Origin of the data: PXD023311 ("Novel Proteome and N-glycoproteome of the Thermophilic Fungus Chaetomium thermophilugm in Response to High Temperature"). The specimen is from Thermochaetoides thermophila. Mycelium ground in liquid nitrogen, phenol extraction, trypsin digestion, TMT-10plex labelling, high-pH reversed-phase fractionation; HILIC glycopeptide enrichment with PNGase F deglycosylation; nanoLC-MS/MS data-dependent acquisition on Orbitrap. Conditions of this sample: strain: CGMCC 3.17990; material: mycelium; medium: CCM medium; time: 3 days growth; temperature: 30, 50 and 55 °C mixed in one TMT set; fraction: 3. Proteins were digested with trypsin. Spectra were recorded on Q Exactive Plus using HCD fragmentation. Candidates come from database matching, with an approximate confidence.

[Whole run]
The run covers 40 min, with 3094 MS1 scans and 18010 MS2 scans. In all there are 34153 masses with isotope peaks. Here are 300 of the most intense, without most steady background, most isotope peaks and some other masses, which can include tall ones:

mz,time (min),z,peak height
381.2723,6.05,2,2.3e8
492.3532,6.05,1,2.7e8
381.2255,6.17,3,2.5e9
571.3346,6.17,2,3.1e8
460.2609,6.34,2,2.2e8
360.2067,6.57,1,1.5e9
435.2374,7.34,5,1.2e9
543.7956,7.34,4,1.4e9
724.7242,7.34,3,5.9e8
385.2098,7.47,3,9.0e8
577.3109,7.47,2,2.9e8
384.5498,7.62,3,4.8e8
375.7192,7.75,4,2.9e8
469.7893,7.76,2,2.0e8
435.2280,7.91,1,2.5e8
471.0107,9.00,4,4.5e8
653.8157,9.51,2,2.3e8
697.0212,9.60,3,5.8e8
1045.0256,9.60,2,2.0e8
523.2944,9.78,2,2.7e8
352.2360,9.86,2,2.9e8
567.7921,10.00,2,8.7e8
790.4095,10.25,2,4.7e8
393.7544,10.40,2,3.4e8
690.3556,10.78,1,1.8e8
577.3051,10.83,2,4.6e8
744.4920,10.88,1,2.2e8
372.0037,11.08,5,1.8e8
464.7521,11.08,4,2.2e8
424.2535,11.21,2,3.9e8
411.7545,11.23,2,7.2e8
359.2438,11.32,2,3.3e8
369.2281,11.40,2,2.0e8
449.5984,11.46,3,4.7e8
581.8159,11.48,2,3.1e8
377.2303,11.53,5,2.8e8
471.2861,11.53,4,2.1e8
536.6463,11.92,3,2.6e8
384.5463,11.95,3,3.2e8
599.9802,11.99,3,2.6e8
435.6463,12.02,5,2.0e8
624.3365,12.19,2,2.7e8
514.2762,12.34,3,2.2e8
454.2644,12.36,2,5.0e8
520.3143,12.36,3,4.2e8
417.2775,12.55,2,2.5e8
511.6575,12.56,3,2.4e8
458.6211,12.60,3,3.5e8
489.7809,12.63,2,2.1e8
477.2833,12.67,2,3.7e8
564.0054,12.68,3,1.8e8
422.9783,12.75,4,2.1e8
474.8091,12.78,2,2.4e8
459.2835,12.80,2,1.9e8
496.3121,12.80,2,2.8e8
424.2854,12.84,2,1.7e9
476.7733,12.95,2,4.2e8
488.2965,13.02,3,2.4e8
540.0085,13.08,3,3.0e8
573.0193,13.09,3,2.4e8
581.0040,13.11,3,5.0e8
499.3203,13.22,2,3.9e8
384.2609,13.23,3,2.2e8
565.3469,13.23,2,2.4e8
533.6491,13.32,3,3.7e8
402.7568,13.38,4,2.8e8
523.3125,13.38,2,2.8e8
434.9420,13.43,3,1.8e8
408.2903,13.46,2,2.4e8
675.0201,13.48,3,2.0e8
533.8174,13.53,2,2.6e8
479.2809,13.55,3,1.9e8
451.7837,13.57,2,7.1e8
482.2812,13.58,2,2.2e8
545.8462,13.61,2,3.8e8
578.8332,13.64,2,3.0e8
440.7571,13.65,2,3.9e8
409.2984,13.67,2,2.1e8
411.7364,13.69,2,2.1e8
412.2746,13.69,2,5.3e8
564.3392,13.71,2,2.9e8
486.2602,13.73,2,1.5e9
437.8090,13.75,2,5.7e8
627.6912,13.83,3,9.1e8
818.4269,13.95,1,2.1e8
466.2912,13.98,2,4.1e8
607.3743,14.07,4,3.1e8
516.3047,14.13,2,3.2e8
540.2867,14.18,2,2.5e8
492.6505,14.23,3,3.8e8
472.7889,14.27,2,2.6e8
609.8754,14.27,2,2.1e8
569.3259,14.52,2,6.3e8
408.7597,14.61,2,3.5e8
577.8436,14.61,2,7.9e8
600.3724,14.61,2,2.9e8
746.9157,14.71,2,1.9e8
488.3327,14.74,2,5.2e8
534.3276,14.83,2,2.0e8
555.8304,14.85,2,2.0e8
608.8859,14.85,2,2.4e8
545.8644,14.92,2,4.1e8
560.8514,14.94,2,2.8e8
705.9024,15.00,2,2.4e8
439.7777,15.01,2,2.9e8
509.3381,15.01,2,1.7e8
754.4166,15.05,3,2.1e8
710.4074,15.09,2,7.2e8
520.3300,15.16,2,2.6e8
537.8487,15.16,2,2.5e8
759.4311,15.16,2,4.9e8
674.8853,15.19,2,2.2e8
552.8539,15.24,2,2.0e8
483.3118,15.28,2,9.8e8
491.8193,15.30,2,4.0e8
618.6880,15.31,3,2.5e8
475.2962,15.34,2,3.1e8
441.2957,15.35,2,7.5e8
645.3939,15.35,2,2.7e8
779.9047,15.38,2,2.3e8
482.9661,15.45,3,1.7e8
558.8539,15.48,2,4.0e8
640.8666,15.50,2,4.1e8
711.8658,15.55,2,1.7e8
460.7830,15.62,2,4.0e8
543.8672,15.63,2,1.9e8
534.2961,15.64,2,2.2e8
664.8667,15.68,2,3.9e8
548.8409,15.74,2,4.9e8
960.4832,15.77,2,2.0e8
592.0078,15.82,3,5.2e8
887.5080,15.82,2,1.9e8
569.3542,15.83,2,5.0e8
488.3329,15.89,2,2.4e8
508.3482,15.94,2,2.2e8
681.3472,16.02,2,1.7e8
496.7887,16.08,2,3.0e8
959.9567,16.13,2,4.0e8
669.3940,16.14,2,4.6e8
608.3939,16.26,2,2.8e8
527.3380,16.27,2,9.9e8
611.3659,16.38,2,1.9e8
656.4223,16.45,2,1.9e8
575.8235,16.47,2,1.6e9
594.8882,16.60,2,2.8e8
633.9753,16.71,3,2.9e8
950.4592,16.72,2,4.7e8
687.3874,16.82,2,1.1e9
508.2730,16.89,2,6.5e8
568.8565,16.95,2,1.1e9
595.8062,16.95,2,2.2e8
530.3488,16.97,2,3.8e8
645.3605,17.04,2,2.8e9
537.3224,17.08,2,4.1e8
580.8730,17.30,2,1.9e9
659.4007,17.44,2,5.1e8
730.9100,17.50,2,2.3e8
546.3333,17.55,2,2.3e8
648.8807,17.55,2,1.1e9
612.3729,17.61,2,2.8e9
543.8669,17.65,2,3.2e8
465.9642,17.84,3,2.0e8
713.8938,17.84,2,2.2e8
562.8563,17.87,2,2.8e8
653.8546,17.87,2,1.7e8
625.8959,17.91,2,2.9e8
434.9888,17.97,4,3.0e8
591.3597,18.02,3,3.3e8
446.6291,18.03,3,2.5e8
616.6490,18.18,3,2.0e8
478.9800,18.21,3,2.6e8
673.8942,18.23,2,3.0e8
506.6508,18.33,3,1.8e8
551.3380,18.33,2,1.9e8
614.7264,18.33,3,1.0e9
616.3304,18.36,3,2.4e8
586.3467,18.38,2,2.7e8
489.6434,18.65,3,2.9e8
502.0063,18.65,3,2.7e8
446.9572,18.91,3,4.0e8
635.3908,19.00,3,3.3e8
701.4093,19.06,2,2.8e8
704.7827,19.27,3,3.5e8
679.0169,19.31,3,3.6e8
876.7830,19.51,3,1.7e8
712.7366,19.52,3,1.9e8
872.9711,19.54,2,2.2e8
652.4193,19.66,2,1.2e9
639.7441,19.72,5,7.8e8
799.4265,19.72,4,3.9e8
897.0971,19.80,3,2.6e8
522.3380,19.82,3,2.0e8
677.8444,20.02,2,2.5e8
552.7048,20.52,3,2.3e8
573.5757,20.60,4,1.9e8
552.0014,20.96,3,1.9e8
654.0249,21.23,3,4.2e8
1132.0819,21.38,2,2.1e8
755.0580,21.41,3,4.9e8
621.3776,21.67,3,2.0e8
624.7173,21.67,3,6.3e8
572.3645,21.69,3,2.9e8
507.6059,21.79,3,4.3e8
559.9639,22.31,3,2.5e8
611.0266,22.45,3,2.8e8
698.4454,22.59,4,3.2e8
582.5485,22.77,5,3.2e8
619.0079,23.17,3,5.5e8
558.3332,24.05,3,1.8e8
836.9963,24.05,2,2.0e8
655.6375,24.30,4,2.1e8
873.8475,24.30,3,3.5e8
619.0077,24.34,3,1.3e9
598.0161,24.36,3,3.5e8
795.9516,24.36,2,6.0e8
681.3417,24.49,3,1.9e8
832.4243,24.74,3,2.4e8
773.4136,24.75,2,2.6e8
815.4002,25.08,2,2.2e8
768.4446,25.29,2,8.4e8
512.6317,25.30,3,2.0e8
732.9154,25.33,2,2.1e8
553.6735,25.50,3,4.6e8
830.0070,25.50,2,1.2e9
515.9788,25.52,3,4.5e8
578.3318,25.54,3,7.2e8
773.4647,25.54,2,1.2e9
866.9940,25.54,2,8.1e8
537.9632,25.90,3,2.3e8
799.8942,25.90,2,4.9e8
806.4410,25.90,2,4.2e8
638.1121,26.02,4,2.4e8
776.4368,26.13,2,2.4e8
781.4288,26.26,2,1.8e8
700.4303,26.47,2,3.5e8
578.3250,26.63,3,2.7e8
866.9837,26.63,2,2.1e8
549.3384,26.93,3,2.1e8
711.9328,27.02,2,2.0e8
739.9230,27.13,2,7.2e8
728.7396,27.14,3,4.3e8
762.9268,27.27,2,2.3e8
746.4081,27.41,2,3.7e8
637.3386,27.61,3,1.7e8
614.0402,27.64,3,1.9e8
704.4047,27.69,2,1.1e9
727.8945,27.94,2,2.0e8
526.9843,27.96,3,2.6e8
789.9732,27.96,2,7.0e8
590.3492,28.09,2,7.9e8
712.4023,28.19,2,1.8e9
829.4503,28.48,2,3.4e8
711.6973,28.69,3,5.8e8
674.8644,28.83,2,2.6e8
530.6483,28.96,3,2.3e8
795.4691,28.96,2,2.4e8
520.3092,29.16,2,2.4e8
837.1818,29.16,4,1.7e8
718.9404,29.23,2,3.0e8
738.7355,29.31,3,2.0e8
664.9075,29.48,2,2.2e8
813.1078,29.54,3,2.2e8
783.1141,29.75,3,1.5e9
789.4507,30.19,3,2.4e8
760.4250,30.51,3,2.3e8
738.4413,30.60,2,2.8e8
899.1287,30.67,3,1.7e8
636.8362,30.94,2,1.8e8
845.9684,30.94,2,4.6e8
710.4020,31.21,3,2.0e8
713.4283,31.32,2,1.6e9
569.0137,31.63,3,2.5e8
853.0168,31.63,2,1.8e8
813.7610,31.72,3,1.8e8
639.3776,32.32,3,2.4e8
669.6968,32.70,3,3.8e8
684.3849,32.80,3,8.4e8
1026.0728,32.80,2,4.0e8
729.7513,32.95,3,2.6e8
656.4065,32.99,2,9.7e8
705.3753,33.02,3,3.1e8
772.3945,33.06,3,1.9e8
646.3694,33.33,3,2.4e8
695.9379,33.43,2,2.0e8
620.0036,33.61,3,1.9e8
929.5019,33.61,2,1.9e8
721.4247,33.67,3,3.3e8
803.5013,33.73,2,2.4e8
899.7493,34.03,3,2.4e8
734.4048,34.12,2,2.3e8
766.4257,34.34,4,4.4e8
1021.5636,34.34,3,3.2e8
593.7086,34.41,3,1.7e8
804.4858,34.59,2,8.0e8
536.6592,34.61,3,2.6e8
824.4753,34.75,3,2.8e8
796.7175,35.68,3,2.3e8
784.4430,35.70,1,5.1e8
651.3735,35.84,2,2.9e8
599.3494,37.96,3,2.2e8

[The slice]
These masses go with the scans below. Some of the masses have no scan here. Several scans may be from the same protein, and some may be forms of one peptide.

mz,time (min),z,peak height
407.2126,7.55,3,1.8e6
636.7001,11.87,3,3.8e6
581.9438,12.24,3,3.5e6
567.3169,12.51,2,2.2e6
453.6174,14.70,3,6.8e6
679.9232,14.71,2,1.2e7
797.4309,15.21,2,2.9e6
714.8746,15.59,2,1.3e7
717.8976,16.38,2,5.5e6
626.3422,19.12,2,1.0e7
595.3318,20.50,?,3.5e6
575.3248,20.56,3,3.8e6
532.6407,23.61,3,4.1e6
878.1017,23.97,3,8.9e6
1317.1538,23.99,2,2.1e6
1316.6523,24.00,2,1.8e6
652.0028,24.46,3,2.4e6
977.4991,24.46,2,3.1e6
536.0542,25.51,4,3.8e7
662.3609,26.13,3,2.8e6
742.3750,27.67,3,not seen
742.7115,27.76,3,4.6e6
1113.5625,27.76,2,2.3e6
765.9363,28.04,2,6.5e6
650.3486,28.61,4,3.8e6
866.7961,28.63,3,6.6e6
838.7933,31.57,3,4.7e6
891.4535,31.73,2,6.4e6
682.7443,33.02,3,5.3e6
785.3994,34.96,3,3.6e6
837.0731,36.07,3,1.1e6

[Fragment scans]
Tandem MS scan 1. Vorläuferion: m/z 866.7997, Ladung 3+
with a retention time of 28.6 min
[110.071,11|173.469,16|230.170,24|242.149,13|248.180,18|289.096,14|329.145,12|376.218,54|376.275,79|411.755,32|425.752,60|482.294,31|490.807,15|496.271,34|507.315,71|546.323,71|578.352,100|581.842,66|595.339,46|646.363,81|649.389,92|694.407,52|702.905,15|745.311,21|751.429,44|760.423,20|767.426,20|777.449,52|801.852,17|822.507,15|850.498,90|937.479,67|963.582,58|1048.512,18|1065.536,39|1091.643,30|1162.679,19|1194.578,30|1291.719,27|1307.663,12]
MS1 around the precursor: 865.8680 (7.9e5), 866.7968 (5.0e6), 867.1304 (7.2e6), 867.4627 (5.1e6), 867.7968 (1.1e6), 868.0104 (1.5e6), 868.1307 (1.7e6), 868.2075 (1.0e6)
First choice: [TMT6plex]-EHVVGVLQAELEQC[Carbamidomethyl]QAAMK[TMT6plex]
Conf.: confident, 99%
Source protein: Dynamin-like GTPase MGM1, mitochondrial (MGM1, G0SGC7, Chaetomium thermophilum)
Peak identities: {"H immonium": 110.07, "intact tag": 230.17, "int. LQ": 242.15, "int. QC[Carbamidomethyl]": 289.10, "int. QAE": 329.15, "b5 2+": 376.22, "y1": 376.28, "b6 2+": 425.75, "b7 2+": 482.29, "b2": 496.27, "y2": 507.32, "b8 2+": 546.32, "y3": 578.35, "b9 2+": 581.84, "b3": 595.34, "b10 2+": 646.36, "y4": 649.39, "b4": 694.41, "b11 2+": 702.91, "b5": 751.43, "y5-NH3": 760.42, "b12 2+": 767.43, "y5": 777.45, "a6": 822.51, "b6": 850.50, "y6": 937.48, "b7": 963.58, "y7-NH3": 1048.51, "y7": 1065.54, "b8": 1091.64, "b9": 1162.68, "y8": 1194.58, "b10": 1291.72, "y9": 1307.66}

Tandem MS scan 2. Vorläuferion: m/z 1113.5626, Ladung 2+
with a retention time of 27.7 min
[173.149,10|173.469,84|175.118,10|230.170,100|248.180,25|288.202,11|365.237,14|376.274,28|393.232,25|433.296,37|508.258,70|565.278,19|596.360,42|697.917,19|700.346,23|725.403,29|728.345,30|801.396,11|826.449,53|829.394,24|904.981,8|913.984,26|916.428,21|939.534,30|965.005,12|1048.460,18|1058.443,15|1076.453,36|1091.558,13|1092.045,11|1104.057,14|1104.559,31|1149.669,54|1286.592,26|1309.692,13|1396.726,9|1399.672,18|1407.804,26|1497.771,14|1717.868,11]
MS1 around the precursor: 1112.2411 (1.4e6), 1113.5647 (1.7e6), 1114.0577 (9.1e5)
First choice: [TMT6plex]-YDGYTSC[Carbamidomethyl]PLLTEYGK[TMT6plex] at M+1
Conf.: confident, 99%
Source protein: FAD/NAD(P)-binding domain-containing protein (CTHT_0049480, G0SBA1, Chaetomium thermophilum)
Peak identities: {"intact tag": 230.17, "a1": 365.24, "y1": 376.27, "b1": 393.23, "y2": 433.30, "b2": 508.26, "b3": 565.28, "y3": 596.36, "a4": 700.35, "y4": 725.40, "b4": 728.35, "a5": 801.40, "y5": 826.45, "b5": 829.39, "b6": 916.43, "y6": 939.53, "a7": 1048.46, "b7-H2O": 1058.44, "b7": 1076.45, "prec-H2O 2+": 1104.06, "prec-NH3 2+": 1104.56, "y8": 1149.67, "b9": 1286.59, "y9": 1309.69, "y10": 1396.73, "b10": 1399.67, "y11": 1497.77, "y13": 1717.87}

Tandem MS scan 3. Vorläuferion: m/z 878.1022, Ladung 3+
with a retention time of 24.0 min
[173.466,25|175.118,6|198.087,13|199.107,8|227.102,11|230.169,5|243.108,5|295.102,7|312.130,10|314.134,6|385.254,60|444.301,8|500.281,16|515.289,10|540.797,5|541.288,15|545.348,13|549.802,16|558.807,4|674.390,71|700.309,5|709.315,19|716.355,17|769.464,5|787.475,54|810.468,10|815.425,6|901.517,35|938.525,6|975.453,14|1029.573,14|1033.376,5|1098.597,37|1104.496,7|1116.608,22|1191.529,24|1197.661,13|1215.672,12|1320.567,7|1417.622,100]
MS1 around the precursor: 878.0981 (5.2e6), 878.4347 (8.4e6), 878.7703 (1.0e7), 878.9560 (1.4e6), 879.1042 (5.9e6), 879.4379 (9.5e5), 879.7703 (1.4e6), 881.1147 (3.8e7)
First choice: [TMT6plex]-TLTELNQSVPESEC[Carbamidomethyl]VTDDPIR
Conf.: confident, 99%
Source protein: Dynamin-like GTPase MGM1, mitochondrial (MGM1, G0SGC7, Chaetomium thermophilum)
Peak identities: {"y1": 175.12, "int. PE-CO": 199.11, "int. PE": 227.10, "intact tag": 230.17, "int. NQ": 243.11, "int. PES": 314.13, "y3": 385.25, "b2": 444.30, "y4": 500.28, "b3": 545.35, "b4": 674.39, "y12-H2O 2+": 700.31, "y12 2+": 709.32, "y6": 716.36, "b5-H2O": 769.46, "b5": 787.48, "y7": 815.43, "b6": 901.52, "y8": 975.45, "b7": 1029.57, "b8-H2O": 1098.60, "y9": 1104.50, "b8": 1116.61, "y10": 1191.53, "b9-H2O": 1197.66, "b9": 1215.67, "y11": 1320.57, "y12": 1417.62}

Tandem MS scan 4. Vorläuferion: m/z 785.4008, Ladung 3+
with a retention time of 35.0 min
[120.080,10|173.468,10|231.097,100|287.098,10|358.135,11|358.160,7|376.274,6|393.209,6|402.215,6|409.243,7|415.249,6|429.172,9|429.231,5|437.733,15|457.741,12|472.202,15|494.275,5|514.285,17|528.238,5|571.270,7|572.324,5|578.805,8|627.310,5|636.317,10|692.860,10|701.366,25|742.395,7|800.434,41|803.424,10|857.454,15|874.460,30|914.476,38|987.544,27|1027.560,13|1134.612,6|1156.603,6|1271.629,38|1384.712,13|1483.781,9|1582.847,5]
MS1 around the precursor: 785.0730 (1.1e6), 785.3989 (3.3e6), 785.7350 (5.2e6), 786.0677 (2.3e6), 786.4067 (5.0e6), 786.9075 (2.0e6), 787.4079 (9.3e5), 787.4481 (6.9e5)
First choice: [TMT6plex]-SGPTEVGGLEDLVVAAGNDIPD
Conf.: confident, 99%
Source protein: Pseudouridine synthase RsuA/RluA-like domain-containing protein (CTHT_0046360, G0S9L9, Chaetomium thermophilum)
Peak identities: {"y2": 231.10, "int. GND": 287.10, "int. AGND": 358.14, "int. LED": 358.16, "b4": 572.32, "b5": 701.37, "b6": 800.43, "b7": 857.45, "b8": 914.48, "b9": 1027.56, "b10": 1156.60, "b11": 1271.63, "b12": 1384.71, "b13": 1483.78, "b14": 1582.85}

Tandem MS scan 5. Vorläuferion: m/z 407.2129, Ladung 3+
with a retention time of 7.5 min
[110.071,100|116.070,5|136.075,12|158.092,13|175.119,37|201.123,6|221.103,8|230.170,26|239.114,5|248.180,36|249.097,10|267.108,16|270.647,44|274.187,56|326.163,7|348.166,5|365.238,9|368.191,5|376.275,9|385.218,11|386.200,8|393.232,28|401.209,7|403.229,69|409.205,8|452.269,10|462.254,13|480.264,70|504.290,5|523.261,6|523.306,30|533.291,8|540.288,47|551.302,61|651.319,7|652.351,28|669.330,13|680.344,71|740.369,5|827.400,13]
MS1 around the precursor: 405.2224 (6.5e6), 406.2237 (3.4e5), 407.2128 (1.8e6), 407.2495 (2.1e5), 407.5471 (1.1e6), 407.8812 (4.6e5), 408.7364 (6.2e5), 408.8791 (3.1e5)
First choice: [TMT6plex]-YSAEHEVR
Conf.: confident, 99%
Source protein: Uncharacterized protein (CTHT_0032450, G0S569, Chaetomium thermophilum)
Peak identities: {"H immonium": 110.07, "Y immonium": 136.08, "y1-NH3": 158.09, "y1": 175.12, "intact tag": 230.17, "int. EH-CO": 239.11, "int. EH-H2O": 249.10, "int. EH": 267.11, "y4 2+": 270.65, "y2": 274.19, "y5-H2O 2+": 326.16, "a1": 365.24, "y3-H2O": 385.22, "y3-NH3": 386.20, "b1": 393.23, "prec-H2O 3+": 401.21, "y3": 403.23, "b5 2+": 409.21, "a2": 452.27, "b2-H2O": 462.25, "b2": 480.26, "b7 2+": 523.26, "a3": 523.31, "b3-H2O": 533.29, "y4": 540.29, "b3": 551.30, "y5-H2O": 651.32, "a4": 652.35, "y5": 669.33, "b4": 680.34, "y6": 740.37, "y7": 827.40}

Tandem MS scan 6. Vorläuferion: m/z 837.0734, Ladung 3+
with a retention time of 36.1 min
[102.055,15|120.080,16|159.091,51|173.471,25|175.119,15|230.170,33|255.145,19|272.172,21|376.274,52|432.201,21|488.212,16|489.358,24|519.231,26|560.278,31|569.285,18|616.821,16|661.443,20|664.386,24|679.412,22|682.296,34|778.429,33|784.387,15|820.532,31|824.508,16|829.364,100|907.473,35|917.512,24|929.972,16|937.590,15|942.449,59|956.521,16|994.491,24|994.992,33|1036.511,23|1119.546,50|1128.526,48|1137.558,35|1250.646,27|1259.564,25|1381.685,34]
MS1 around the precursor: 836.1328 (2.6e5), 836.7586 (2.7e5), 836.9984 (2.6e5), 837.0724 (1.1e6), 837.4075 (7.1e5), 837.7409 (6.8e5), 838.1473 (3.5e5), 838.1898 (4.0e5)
First choice: [TMT6plex]-ISSFNEETLMWIFYSC[Carbamidomethyl]PR
Conf.: confident, 99%
Source protein: NOT2/NOT3/NOT5 C-terminal domain-containing protein (CTHT_0033050, G0S5I2, Chaetomium thermophilum)
Peak identities: {"E immonium": 102.06, "F immonium": 120.08, "W immonium": 159.09, "y1": 175.12, "intact tag": 230.17, "y2-NH3": 255.15, "y2": 272.17, "y3": 432.20, "y4": 519.23, "b4": 664.39, "y5": 682.30, "b5": 778.43, "y6": 829.36, "b6": 907.47, "y7": 942.45, "b7": 1036.51, "b8-H2O": 1119.55, "y8": 1128.53, "b8": 1137.56, "b9": 1250.65, "y9": 1259.56, "b10": 1381.69}

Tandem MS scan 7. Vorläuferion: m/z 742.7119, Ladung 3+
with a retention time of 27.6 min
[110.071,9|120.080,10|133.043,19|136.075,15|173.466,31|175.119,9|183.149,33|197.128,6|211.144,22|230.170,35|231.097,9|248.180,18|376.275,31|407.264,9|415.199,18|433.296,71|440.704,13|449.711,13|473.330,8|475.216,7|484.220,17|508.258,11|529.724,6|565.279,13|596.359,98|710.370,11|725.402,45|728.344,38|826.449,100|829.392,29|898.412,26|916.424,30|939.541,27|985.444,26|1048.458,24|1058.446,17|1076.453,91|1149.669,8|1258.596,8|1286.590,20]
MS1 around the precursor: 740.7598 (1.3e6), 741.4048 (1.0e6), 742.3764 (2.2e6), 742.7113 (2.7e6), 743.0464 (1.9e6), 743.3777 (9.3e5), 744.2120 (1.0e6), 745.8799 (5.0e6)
First choice: [TMT6plex]-YDGYTSC[Carbamidomethyl]PLLTEYGK[TMT6plex] at M+1
Conf.: confident, 99%
Source protein: FAD/NAD(P)-binding domain-containing protein (CTHT_0049480, G0SBA1, Chaetomium thermophilum)
Peak identities: {"C(cam) immonium": 133.04, "Y immonium": 136.08, "int. PL-CO": 183.15, "int. PL": 211.14, "intact tag": 230.17, "int. TE": 231.10, "y1": 376.28, "y2": 433.30, "b2": 508.26, "b3": 565.28, "y3": 596.36, "y4": 725.40, "b4": 728.34, "y5": 826.45, "b5": 829.39, "b6-H2O": 898.41, "b6": 916.42, "y6": 939.54, "a7": 1048.46, "b7-H2O": 1058.45, "b7": 1076.45, "y8": 1149.67, "a9": 1258.60, "b9": 1286.59}

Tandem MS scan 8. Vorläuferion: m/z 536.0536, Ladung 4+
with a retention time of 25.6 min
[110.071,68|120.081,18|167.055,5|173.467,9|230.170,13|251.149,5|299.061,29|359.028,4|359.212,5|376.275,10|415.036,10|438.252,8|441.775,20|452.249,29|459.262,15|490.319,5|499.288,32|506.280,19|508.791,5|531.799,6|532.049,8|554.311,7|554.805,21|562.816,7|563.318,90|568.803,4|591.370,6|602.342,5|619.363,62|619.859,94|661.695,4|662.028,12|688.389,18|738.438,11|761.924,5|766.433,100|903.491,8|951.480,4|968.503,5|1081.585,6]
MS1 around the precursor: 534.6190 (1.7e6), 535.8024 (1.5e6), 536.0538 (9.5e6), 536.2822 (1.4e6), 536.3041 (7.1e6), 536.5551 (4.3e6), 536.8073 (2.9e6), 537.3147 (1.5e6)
First choice: unknown

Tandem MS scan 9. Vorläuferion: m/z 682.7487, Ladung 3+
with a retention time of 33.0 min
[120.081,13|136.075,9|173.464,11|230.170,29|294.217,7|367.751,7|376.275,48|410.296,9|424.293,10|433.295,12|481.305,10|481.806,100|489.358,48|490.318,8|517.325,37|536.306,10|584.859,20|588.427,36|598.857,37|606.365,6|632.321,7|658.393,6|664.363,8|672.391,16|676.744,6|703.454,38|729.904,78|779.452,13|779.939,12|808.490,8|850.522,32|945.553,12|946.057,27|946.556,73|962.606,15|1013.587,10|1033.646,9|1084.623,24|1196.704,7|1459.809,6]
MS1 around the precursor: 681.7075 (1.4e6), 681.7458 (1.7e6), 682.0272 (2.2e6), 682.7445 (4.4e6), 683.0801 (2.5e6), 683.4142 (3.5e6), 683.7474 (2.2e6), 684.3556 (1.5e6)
First choice: [TMT6plex]-K[TMT6plex]FLDAYFDVLK[TMT6plex]
Conf.: fairly confident, 90%
Source protein: alpha-glucosidase (CTHT_0031850, G0S4V9, Chaetomium thermophilum)
Peak identities: {"F immonium": 120.08, "Y immonium": 136.08, "intact tag": 230.17, "b1 2+": 294.22, "b2 2+": 367.75, "y1": 376.28, "b3 2+": 424.29, "b4 2+": 481.81, "y2": 489.36, "b5 2+": 517.33, "y3": 588.43, "b6 2+": 598.86, "b7 2+": 672.39, "prec-H2O 3+": 676.74, "y4": 703.45, "b8 2+": 729.90, "y5": 850.52, "b4": 962.61, "y6": 1013.59, "b5": 1033.65, "y7": 1084.62, "b6": 1196.70, "y10": 1459.81}

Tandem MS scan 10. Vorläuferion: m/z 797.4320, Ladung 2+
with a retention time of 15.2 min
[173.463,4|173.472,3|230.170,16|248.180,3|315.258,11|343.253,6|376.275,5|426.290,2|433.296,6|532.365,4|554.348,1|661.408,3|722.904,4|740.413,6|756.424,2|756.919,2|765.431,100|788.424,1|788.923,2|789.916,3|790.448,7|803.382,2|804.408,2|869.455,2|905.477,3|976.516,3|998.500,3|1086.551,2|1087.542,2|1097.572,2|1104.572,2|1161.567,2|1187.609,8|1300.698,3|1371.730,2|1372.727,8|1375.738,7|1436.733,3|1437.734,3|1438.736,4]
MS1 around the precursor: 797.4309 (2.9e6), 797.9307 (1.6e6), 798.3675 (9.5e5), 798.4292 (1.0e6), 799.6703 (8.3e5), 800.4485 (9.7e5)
First choice: [TMT6plex]-IM[Oxidation]QADEEVGK[TMT6plex]
Conf.: confident, 99%
Source protein: NCT transcriptional regulatory complex subunit A (CTHT_0022570, G0S4E9, Chaetomium thermophilum)
Peak identities: {"intact tag": 230.17, "a1": 315.26, "b1": 343.25, "y1": 376.28, "b2-CH4SO": 426.29, "y2": 433.30, "y3": 532.37, "b3-CH4SO": 554.35, "y4": 661.41, "b5-CH4SO": 740.41, "prec-CH4SO 2+": 765.43, "prec-H2O 2+": 788.42, "prec-NH3 2+": 788.92, "y5": 790.45, "b5": 804.41, "b6-CH4SO": 869.46, "y6": 905.48, "y7": 976.52, "b7-CH4SO": 998.50, "y8-H2O": 1086.55, "y8-NH3": 1087.54, "b8-CH4SO": 1097.57, "y8": 1104.57, "b8": 1161.57, "y9-CH4SO": 1187.61}

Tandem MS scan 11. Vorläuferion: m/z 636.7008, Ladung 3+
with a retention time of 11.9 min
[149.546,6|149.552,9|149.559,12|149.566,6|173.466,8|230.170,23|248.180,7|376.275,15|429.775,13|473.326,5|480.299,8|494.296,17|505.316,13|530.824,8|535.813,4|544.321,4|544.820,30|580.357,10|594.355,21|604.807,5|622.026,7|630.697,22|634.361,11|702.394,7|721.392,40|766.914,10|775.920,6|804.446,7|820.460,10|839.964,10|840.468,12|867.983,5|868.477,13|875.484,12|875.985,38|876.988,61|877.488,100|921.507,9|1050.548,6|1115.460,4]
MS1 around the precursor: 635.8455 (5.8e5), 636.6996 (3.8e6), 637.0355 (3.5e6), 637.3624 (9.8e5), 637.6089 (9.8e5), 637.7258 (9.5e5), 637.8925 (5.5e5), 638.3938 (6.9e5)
First choice: [TMT6plex]-AK[TMT6plex]AEETVSEEK[TMT6plex]
Conf.: confident, 99%
Source protein: Thymocyte nuclear protein 1 (CTHT_0020080, G0S386, Chaetomium thermophilum)
Peak identities: {"intact tag": 230.17, "y1": 376.28, "b4 2+": 429.78, "b5 2+": 494.30, "y2": 505.32, "b6-H2O 2+": 535.81, "b6 2+": 544.82, "b7 2+": 594.36, "prec-H2O 3+": 630.70, "y3": 634.36, "b9 2+": 702.39, "y4": 721.39, "b10 2+": 766.91, "y10 2+": 804.45, "y5": 820.46, "y6": 921.51, "y7": 1050.55}

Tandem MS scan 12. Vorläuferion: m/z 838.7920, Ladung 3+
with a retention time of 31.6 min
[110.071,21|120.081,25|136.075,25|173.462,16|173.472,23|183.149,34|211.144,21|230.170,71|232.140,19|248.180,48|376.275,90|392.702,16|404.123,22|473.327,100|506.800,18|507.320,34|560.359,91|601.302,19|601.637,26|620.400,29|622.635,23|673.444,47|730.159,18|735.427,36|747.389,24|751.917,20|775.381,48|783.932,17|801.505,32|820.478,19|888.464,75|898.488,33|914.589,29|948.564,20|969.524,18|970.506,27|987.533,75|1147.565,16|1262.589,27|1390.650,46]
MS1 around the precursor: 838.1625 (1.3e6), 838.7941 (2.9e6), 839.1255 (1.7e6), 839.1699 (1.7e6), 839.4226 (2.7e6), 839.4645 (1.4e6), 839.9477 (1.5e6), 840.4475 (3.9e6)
First choice: [TMT6plex]-FPDGEIVC[Carbamidomethyl]DQPILQISPK[TMT6plex]
Conf.: confident, 99%
Source protein: Pseudouridine synthase RsuA/RluA-like domain-containing protein (CTHT_0046360, G0S9L9, Chaetomium thermophilum)
Peak identities: {"F immonium": 120.08, "int. PI-CO": 183.15, "int. PI": 211.14, "intact tag": 230.17, "y1": 376.28, "int. C[Carbamidomethyl]DQ": 404.12, "y2": 473.33, "y3": 560.36, "y4": 673.44, "a5": 747.39, "b5": 775.38, "y5": 801.51, "b6": 888.46, "y6": 914.59, "b7-H2O": 969.52, "b7": 987.53, "b8": 1147.57, "b9": 1262.59, "b10": 1390.65}

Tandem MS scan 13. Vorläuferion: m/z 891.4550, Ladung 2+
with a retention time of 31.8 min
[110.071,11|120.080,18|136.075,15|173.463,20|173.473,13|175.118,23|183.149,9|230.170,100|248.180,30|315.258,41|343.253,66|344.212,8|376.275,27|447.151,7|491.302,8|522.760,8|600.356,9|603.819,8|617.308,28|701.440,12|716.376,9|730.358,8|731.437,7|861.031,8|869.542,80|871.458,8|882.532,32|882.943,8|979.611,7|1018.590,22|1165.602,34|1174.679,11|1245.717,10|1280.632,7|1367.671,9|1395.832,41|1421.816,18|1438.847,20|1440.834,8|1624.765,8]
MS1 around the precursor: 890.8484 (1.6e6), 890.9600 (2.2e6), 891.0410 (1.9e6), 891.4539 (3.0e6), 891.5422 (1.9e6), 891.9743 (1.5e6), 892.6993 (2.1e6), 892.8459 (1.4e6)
First choice: no reliable match

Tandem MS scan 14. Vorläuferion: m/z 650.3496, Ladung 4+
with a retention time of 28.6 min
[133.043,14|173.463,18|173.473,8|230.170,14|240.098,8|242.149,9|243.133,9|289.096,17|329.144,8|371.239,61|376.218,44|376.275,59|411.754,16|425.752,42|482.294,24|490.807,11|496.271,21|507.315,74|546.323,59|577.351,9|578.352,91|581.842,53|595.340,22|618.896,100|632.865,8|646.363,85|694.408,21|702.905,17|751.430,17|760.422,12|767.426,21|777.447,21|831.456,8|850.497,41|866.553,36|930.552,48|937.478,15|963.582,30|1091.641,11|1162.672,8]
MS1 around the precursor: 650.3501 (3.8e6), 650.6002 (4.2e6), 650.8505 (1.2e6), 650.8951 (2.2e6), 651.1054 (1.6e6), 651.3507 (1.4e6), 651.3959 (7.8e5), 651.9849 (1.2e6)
Same neutral mass as scan 1, at another charge and at about the same time. Recurring here: that scan's b10 2+, b11 2+, b12 2+, y1, y2, y3, y5 and y6.
First choice: [TMT6plex]-EHVVGVLQAELEQC[Carbamidomethyl]QAAMK[TMT6plex]
Conf.: confident, 98%
Source protein: Dynamin-like GTPase MGM1, mitochondrial (MGM1, G0SGC7, Chaetomium thermophilum)
Peak identities: {"C(cam) immonium": 133.04, "intact tag": 230.17, "int. LQ": 242.15, "int. EL": 243.13, "int. QC[Carbamidomethyl]": 289.10, "int. QAE": 329.14, "b5 2+": 376.22, "y1": 376.28, "b6 2+": 425.75, "b7 2+": 482.29, "b2": 496.27, "y2": 507.32, "b8 2+": 546.32, "y3": 578.35, "b9 2+": 581.84, "b3": 595.34, "b10 2+": 646.36, "b4": 694.41, "b11 2+": 702.91, "b5": 751.43, "y5-NH3": 760.42, "b12 2+": 767.43, "y5": 777.45, "b13 2+": 831.46, "b6": 850.50, "y6": 937.48, "b7": 963.58, "b8": 1091.64, "b9": 1162.67}

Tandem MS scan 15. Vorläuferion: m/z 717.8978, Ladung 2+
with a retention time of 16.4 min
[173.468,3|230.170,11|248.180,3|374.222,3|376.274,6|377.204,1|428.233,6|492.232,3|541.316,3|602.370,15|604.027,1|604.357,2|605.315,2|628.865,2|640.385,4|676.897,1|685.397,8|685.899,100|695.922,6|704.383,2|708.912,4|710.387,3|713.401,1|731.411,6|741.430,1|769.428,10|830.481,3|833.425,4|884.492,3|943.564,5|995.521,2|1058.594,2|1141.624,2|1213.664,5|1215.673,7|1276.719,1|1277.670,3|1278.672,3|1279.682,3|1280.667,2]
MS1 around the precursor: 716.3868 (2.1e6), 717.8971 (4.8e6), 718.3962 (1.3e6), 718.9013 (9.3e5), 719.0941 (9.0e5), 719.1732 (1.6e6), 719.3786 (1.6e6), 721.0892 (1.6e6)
First choice: [TMT6plex]-M[Oxidation]DLVEPEK[TMT6plex]
Conf.: confident, 99%
Source protein: Dynamin-like GTPase MGM1, mitochondrial (MGM1, G0SGC7, Chaetomium thermophilum)
Peak identities: {"intact tag": 230.17, "y1": 376.27, "b1": 377.20, "b2-CH4SO": 428.23, "b2": 492.23, "b3-CH4SO": 541.32, "y3": 602.37, "b3": 605.32, "b4-CH4SO": 640.39, "prec-CH4SO 2+": 685.90, "b4": 704.38, "y4-H2O": 713.40, "y4": 731.41, "b5-CH4SO": 769.43, "y5": 830.48, "b5": 833.43, "y6": 943.56, "b7-CH4SO": 995.52, "y7": 1058.59}

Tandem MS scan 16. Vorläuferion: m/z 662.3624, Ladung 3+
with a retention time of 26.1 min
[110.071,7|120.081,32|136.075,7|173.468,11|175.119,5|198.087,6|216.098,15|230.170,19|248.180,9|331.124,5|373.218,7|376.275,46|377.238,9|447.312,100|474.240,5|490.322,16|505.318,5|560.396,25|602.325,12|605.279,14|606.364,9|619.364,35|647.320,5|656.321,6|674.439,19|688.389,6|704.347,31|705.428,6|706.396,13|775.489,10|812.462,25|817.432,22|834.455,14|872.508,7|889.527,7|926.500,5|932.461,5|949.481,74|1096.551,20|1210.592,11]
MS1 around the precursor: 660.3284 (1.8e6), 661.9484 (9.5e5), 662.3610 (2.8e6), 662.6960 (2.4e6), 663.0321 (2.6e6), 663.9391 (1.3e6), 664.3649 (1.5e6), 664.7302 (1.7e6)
First choice: [TMT6plex]-FIESQDFNTNIAK[TMT6plex]
Conf.: confident, 99%
Source protein: Serine/threonine-protein phosphatase 2A 56 kDa regulatory subunit (CTHT_0061290, G0SF98, Chaetomium thermophilum)
Peak identities: {"F immonium": 120.08, "int. SQ-H2O": 198.09, "int. SQ": 216.10, "intact tag": 230.17, "int. SQD": 331.12, "y1": 376.28, "b1": 377.24, "y2": 447.31, "b2": 490.32, "y3": 560.40, "b3": 619.36, "y4": 674.44, "b4-H2O": 688.39, "b4": 706.40, "y5": 775.49, "b5-NH3": 817.43, "b5": 834.46, "y6-NH3": 872.51, "y6": 889.53, "b6-NH3": 932.46, "b6": 949.48, "b7": 1096.55, "b8": 1210.59}

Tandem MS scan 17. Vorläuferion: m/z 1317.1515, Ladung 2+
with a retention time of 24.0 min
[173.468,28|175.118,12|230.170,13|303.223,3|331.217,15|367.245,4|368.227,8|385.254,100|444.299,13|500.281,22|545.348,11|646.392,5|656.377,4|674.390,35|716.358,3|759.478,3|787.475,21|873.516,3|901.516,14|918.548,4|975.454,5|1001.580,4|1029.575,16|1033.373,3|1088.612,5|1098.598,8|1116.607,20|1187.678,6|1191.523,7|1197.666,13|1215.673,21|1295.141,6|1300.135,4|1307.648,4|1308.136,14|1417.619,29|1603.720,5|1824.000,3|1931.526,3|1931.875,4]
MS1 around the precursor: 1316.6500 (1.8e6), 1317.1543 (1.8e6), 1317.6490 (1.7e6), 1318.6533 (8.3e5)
First choice: [TMT6plex]-TLTELNQSVPESEC[Carbamidomethyl]VTDDPIR at M+1
Conf.: confident, 99%
Source protein: Dynamin-like GTPase MGM1, mitochondrial (MGM1, G0SGC7, Chaetomium thermophilum)
Peak identities: {"y1": 175.12, "intact tag": 230.17, "a1": 303.22, "b1": 331.22, "y3-H2O": 367.25, "y3-NH3": 368.23, "y3": 385.25, "b2": 444.30, "y4": 500.28, "b3": 545.35, "a4": 646.39, "b4-H2O": 656.38, "b4": 674.39, "y6": 716.36, "a5": 759.48, "b5": 787.48, "a6": 873.52, "b6": 901.52, "y8": 975.45, "a7": 1001.58, "b7": 1029.58, "a8": 1088.61, "b8-H2O": 1098.60, "b8": 1116.61, "a9": 1187.68, "y10": 1191.52, "b9-H2O": 1197.67, "b9": 1215.67, "prec-H2O 2+": 1307.65, "prec-NH3 2+": 1308.14, "y12": 1417.62, "y14": 1603.72}

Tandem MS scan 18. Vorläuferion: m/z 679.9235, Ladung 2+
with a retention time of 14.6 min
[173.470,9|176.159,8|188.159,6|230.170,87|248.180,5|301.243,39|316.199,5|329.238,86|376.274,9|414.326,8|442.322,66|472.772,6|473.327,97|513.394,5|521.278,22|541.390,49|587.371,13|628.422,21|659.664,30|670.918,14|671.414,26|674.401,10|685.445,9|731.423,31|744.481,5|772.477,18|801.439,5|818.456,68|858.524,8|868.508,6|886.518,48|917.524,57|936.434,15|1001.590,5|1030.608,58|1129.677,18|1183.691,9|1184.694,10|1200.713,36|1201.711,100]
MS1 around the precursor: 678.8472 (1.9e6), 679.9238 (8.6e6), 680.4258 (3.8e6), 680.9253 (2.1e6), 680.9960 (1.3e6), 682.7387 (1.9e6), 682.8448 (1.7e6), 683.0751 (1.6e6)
First choice: [TMT6plex]-VIVSGSNPK[TMT6plex]
Conf.: confident, 99%
Source protein: Enoyl reductase (ER) domain-containing protein (CTHT_0017840, G0S2N2, Chaetomium thermophilum)
Peak identities: {"intact tag": 230.17, "a1": 301.24, "b1": 329.24, "y1": 376.27, "a2": 414.33, "b2": 442.32, "y2": 473.33, "a3": 513.39, "b3": 541.39, "y3": 587.37, "b4": 628.42, "prec-H2O 2+": 670.92, "prec-NH3 2+": 671.41, "y4": 674.40, "b5": 685.45, "y5": 731.42, "a6": 744.48, "b6": 772.48, "y6": 818.46, "a7": 858.52, "b7-H2O": 868.51, "b7": 886.52, "y7": 917.52, "y8": 1030.61}

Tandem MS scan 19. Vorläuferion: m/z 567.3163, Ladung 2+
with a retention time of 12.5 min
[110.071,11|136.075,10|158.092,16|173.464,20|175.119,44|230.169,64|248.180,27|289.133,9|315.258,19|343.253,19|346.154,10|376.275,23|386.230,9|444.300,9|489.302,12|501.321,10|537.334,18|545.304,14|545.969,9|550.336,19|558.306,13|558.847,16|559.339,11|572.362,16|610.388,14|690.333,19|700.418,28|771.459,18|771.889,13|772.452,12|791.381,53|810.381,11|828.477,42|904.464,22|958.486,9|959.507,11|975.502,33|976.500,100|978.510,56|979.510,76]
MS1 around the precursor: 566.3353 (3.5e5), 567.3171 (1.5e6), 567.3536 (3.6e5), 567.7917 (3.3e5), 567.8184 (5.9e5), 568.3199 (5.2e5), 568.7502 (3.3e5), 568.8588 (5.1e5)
First choice: [TMT6plex]-LTGAQAGMR
Conf.: confident, 99%
Source protein: NOT2/NOT3/NOT5 C-terminal domain-containing protein (CTHT_0033050, G0S5I2, Chaetomium thermophilum)
Peak identities: {"y1-NH3": 158.09, "y1": 175.12, "intact tag": 230.17, "y2-NH3": 289.13, "a1": 315.26, "b1": 343.25, "y3-NH3": 346.15, "b2": 444.30, "b3": 501.32, "prec-H2O 2+": 558.31, "b4": 572.36, "y7": 690.33, "b5": 700.42, "b6": 771.46, "y8": 791.38, "b7": 828.48, "b8": 959.51}

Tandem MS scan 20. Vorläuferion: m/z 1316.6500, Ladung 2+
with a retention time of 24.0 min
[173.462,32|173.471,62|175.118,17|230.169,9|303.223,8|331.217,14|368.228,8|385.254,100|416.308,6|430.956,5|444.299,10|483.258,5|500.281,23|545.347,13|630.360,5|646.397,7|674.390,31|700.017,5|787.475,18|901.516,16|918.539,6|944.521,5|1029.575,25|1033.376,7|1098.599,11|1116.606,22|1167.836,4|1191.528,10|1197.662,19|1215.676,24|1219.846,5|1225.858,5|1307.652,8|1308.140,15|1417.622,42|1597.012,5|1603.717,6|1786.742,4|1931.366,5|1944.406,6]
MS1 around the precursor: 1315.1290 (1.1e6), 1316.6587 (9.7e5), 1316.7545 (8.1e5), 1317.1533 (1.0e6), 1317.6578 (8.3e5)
Same neutral mass as scan 3, in a different charge state and at about the same time. The peaks in common include that scan's b7, b8, b9, y1, y3, y4, y10 and y12.
First choice: [TMT6plex]-TLTELNQSVPESEC[Carbamidomethyl]VTDDPIR
Conf.: confident, 99%
Source protein: Dynamin-like GTPase MGM1, mitochondrial (MGM1, G0SGC7, Chaetomium thermophilum)
Peak identities: {"y1": 175.12, "intact tag": 230.17, "a1": 303.22, "b1": 331.22, "y3-NH3": 368.23, "y3": 385.25, "a2": 416.31, "b2": 444.30, "y4-NH3": 483.26, "y4": 500.28, "b3": 545.35, "a4": 646.40, "b4": 674.39, "b5": 787.48, "b6": 901.52, "b7": 1029.58, "b8-H2O": 1098.60, "b8": 1116.61, "y10": 1191.53, "b9-H2O": 1197.66, "b9": 1215.68, "prec-H2O 2+": 1307.65, "prec-NH3 2+": 1308.14, "y12": 1417.62, "y14": 1603.72}

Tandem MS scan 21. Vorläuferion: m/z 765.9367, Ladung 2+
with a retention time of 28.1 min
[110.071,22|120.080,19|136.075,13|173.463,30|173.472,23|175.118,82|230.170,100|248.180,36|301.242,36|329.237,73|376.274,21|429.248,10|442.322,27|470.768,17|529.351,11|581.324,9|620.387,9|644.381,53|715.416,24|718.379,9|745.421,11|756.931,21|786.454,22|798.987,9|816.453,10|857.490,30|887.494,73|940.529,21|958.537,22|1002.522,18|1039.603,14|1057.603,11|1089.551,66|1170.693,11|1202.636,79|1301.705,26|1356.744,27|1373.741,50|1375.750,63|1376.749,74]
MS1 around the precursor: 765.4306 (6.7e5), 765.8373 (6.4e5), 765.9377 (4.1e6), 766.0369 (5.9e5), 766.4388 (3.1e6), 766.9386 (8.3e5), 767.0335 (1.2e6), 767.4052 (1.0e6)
First choice: [TMT6plex]-VISDAAATVLADR
Conf.: confident, 99%
Source protein: Dynamin-like GTPase MGM1, mitochondrial (MGM1, G0SGC7, Chaetomium thermophilum)
Peak identities: {"y1": 175.12, "intact tag": 230.17, "a1": 301.24, "b1": 329.24, "b2": 442.32, "b3": 529.35, "b4": 644.38, "b5": 715.42, "y7": 745.42, "prec-H2O 2+": 756.93, "b6": 786.45, "y8": 816.45, "b7": 857.49, "y9": 887.49, "b8-H2O": 940.53, "b8": 958.54, "y10": 1002.52, "b9-H2O": 1039.60, "b9": 1057.60, "y11": 1089.55, "b10": 1170.69, "y12": 1202.64, "b12": 1356.74}

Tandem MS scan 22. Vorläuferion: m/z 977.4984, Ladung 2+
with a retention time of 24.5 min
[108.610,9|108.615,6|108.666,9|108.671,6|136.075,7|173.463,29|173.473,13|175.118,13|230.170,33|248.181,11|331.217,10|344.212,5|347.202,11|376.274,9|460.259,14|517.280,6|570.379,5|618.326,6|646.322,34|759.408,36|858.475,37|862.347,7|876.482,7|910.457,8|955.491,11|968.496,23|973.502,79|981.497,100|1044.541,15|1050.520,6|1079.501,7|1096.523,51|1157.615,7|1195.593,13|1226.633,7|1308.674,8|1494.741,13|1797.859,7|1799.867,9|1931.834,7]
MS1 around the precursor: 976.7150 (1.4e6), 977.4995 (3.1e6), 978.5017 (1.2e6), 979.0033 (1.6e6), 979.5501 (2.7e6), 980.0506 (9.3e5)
First choice: [TMT6plex]-TEGELVN[Deamidated]ALSYAEATR
Conf.: confident, 99%
Source protein: Mitochondrial import receptor subunit-like protein (CTHT_0062880, G0SE88, Chaetomium thermophilum)
Peak identities: {"Y immonium": 136.08, "y1": 175.12, "intact tag": 230.17, "b1": 331.22, "y3": 347.20, "b2": 460.26, "b3": 517.28, "a4": 618.33, "b4": 646.32, "b5": 759.41, "b6": 858.48, "y8": 910.46, "b7-H2O": 955.49, "prec-H2O 2+": 968.50, "b7": 973.50, "y9": 981.50, "b8": 1044.54, "y10-NH3": 1079.50, "y10": 1096.52, "b9": 1157.62, "y11": 1195.59, "b10-H2O": 1226.63, "y12": 1308.67, "y14": 1494.74}

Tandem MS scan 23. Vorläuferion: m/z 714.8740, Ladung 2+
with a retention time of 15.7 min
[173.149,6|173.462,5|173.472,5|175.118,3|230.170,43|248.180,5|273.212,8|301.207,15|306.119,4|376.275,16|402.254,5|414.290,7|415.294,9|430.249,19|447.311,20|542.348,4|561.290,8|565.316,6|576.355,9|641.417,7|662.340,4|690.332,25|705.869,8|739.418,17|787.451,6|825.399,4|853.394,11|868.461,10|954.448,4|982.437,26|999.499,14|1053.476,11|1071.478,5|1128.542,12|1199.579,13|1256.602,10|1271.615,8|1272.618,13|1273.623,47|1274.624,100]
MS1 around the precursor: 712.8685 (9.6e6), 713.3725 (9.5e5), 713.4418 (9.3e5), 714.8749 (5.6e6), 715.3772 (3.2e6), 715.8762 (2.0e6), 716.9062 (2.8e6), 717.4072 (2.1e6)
First choice: [TMT6plex]-AEMEYEAK[TMT6plex]
Conf.: confident, 99%
Source protein: alpha-glucosidase (CTHT_0031850, G0S4V9, Chaetomium thermophilum)
Peak identities: {"intact tag": 230.17, "a1": 273.21, "b1": 301.21, "y1": 376.28, "a2": 402.25, "b2": 430.25, "y2": 447.31, "b3": 561.29, "y3": 576.36, "a4": 662.34, "b4": 690.33, "prec-H2O 2+": 705.87, "y4": 739.42, "a5": 825.40, "b5": 853.39, "y5": 868.46, "a6": 954.45, "b6": 982.44, "y6": 999.50, "b7": 1053.48, "y7": 1128.54}

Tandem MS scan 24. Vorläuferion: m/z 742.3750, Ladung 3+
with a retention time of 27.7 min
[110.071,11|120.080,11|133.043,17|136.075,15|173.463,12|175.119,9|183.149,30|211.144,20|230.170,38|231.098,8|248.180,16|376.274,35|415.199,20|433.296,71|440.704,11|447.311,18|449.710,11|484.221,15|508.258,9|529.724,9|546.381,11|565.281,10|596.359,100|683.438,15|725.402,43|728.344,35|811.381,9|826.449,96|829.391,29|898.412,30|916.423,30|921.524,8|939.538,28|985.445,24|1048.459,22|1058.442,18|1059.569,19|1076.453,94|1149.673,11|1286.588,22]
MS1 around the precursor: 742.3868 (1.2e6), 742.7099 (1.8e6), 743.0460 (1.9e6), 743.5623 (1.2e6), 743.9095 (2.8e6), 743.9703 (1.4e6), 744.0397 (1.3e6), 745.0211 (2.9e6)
First choice: [TMT6plex]-YDGYTSC[Carbamidomethyl]PLLTEYGK[TMT6plex]
Conf.: confident, 99%
Source protein: FAD/NAD(P)-binding domain-containing protein (CTHT_0049480, G0SBA1, Chaetomium thermophilum)
Peak identities: {"C(cam) immonium": 133.04, "Y immonium": 136.08, "int. PL-CO": 183.15, "int. PL": 211.14, "intact tag": 230.17, "int. TE": 231.10, "y1": 376.27, "y2": 433.30, "b2": 508.26, "b3": 565.28, "y3": 596.36, "y4": 725.40, "b4": 728.34, "b5-H2O": 811.38, "y5": 826.45, "b5": 829.39, "b6-H2O": 898.41, "b6": 916.42, "y6-H2O": 921.52, "y6": 939.54, "a7": 1048.46, "b7-H2O": 1058.44, "b7": 1076.45, "y8": 1149.67, "b9": 1286.59}

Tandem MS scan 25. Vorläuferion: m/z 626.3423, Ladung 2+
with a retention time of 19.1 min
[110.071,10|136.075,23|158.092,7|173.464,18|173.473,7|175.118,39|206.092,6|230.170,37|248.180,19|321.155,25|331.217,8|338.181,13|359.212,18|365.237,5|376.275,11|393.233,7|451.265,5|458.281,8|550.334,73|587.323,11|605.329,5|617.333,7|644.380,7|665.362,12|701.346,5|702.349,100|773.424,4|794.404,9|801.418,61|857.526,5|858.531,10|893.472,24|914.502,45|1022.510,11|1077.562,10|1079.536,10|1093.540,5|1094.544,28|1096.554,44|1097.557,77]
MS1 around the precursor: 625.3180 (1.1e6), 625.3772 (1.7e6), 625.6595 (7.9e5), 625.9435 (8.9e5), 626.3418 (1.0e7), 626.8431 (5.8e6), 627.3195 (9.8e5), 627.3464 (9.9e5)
First choice: [TMT6plex]-EVEDVIYR
Conf.: confident, 99%
Source protein: Putative mRNA decapping protein (CTHT_0038110, G0S8A3, Chaetomium thermophilum)
Peak identities: {"Y immonium": 136.08, "y1-NH3": 158.09, "y1": 175.12, "intact tag": 230.17, "y2-NH3": 321.16, "a1": 331.22, "y2": 338.18, "b1": 359.21, "y3": 451.27, "b2": 458.28, "y4": 550.33, "b3": 587.32, "prec-H2O 2+": 617.33, "y5": 665.36, "b4": 702.35, "a5": 773.42, "y6": 794.40, "b5": 801.42, "y7": 893.47, "b6": 914.50, "b7": 1077.56}

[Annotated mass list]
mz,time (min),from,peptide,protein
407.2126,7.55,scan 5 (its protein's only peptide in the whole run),[TMT6plex]-YSAEHEVR,Uncharacterized protein (G0S569) (rests on one peptide)
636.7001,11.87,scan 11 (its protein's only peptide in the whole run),[TMT6plex]-AK[TMT6plex]AEETVSEEK[TMT6plex],Thymocyte nuclear protein 1 (G0S386) (rests on one peptide)
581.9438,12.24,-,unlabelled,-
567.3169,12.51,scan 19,[TMT6plex]-LTGAQAGMR,NOT2/NOT3/NOT5 C-terminal domain-containing protein (G0S5I2)
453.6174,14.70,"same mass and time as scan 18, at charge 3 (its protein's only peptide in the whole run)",[TMT6plex]-VIVSGSNPK[TMT6plex],Enoyl reductase (ER) domain-containing protein (G0S2N2) (rests on one peptide)
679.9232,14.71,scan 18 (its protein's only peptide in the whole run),[TMT6plex]-VIVSGSNPK[TMT6plex],Enoyl reductase (ER) domain-containing protein (G0S2N2) (rests on one peptide)
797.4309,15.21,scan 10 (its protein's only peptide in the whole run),[TMT6plex]-IM[Oxidation]QADEEVGK[TMT6plex],NCT transcriptional regulatory complex subunit A (G0S4E9) (rests on one peptide)
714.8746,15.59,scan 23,[TMT6plex]-AEMEYEAK[TMT6plex],alpha-glucosidase (G0S4V9)
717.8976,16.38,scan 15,[TMT6plex]-M[Oxidation]DLVEPEK[TMT6plex],MGM1
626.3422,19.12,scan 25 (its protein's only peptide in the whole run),[TMT6plex]-EVEDVIYR,Putative mRNA decapping protein (G0S8A3) (rests on one peptide)
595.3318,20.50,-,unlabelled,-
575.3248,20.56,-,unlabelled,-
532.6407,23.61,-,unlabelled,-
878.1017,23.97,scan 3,[TMT6plex]-TLTELNQSVPESEC[Carbamidomethyl]VTDDPIR,MGM1
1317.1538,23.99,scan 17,[TMT6plex]-TLTELNQSVPESEC[Carbamidomethyl]VTDDPIR at M+1,MGM1
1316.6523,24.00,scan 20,[TMT6plex]-TLTELNQSVPESEC[Carbamidomethyl]VTDDPIR,MGM1
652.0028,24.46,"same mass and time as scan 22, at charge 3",[TMT6plex]-TEGELVN[Deamidated]ALSYAEATR,Mitochondrial import receptor subunit-like protein (G0SE88)
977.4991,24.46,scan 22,[TMT6plex]-TEGELVN[Deamidated]ALSYAEATR,Mitochondrial import receptor subunit-like protein (G0SE88)
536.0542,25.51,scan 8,unlabelled,-
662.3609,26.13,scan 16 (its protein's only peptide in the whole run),[TMT6plex]-FIESQDFNTNIAK[TMT6plex],Serine/threonine-protein phosphatase 2A 56 kDa regulatory subunit (G0SF98) (rests on one peptide)
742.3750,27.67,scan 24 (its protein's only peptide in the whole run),[TMT6plex]-YDGYTSC[Carbamidomethyl]PLLTEYGK[TMT6plex],FAD/NAD(P)-binding domain-containing protein (G0SBA1) (rests on one peptide)
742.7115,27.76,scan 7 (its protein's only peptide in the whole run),[TMT6plex]-YDGYTSC[Carbamidomethyl]PLLTEYGK[TMT6plex] at M+1,FAD/NAD(P)-binding domain-containing protein (G0SBA1) (rests on one peptide)
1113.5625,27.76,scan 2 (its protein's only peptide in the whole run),[TMT6plex]-YDGYTSC[Carbamidomethyl]PLLTEYGK[TMT6plex] at M+1,FAD/NAD(P)-binding domain-containing protein (G0SBA1) (rests on one peptide)
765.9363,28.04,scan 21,[TMT6plex]-VISDAAATVLADR,MGM1
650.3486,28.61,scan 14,[TMT6plex]-EHVVGVLQAELEQC[Carbamidomethyl]QAAMK[TMT6plex],MGM1
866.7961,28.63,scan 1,[TMT6plex]-EHVVGVLQAELEQC[Carbamidomethyl]QAAMK[TMT6plex],MGM1
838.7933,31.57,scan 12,[TMT6plex]-FPDGEIVC[Carbamidomethyl]DQPILQISPK[TMT6plex],Pseudouridine synthase RsuA/RluA-like domain-containing protein (G0S9L9)
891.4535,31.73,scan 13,unlabelled,-
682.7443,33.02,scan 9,[TMT6plex]-K[TMT6plex]FLDAYFDVLK[TMT6plex],alpha-glucosidase (G0S4V9)
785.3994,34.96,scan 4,[TMT6plex]-SGPTEVGGLEDLVVAAGNDIPD,Pseudouridine synthase RsuA/RluA-like domain-containing protein (G0S9L9)
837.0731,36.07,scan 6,[TMT6plex]-ISSFNEETLMWIFYSC[Carbamidomethyl]PR,NOT2/NOT3/NOT5 C-terminal domain-containing protein (G0S5I2)

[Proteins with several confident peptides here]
- Scans 1, 3, 14, 15, 17, 20 and 21: 4 peptides of Dynamin-like GTPase MGM1, mitochondrial (MGM1, G0SGC7, Chaetomium thermophilum). These scans cover residues 324-344, 429-436, 678-690 and 721-739 of its 939 residues.
- Scans 4 and 12: 2 peptides of Pseudouridine synthase RsuA/RluA-like domain-containing protein (CTHT_0046360, G0S9L9, Chaetomium thermophilum). These scans cover residues 278-295 and 505-526 of its 526 residues.
- Scans 6 and 19: 2 peptides of NOT2/NOT3/NOT5 C-terminal domain-containing protein (CTHT_0033050, G0S5I2, Chaetomium thermophilum). These scans cover residues 38-46 and 269-286 of its 367 residues.
- Scans 9 and 23: 2 peptides of alpha-glucosidase (CTHT_0031850, G0S4V9, Chaetomium thermophilum). These scans cover residues 318-328 and 747-754 of its 831 residues.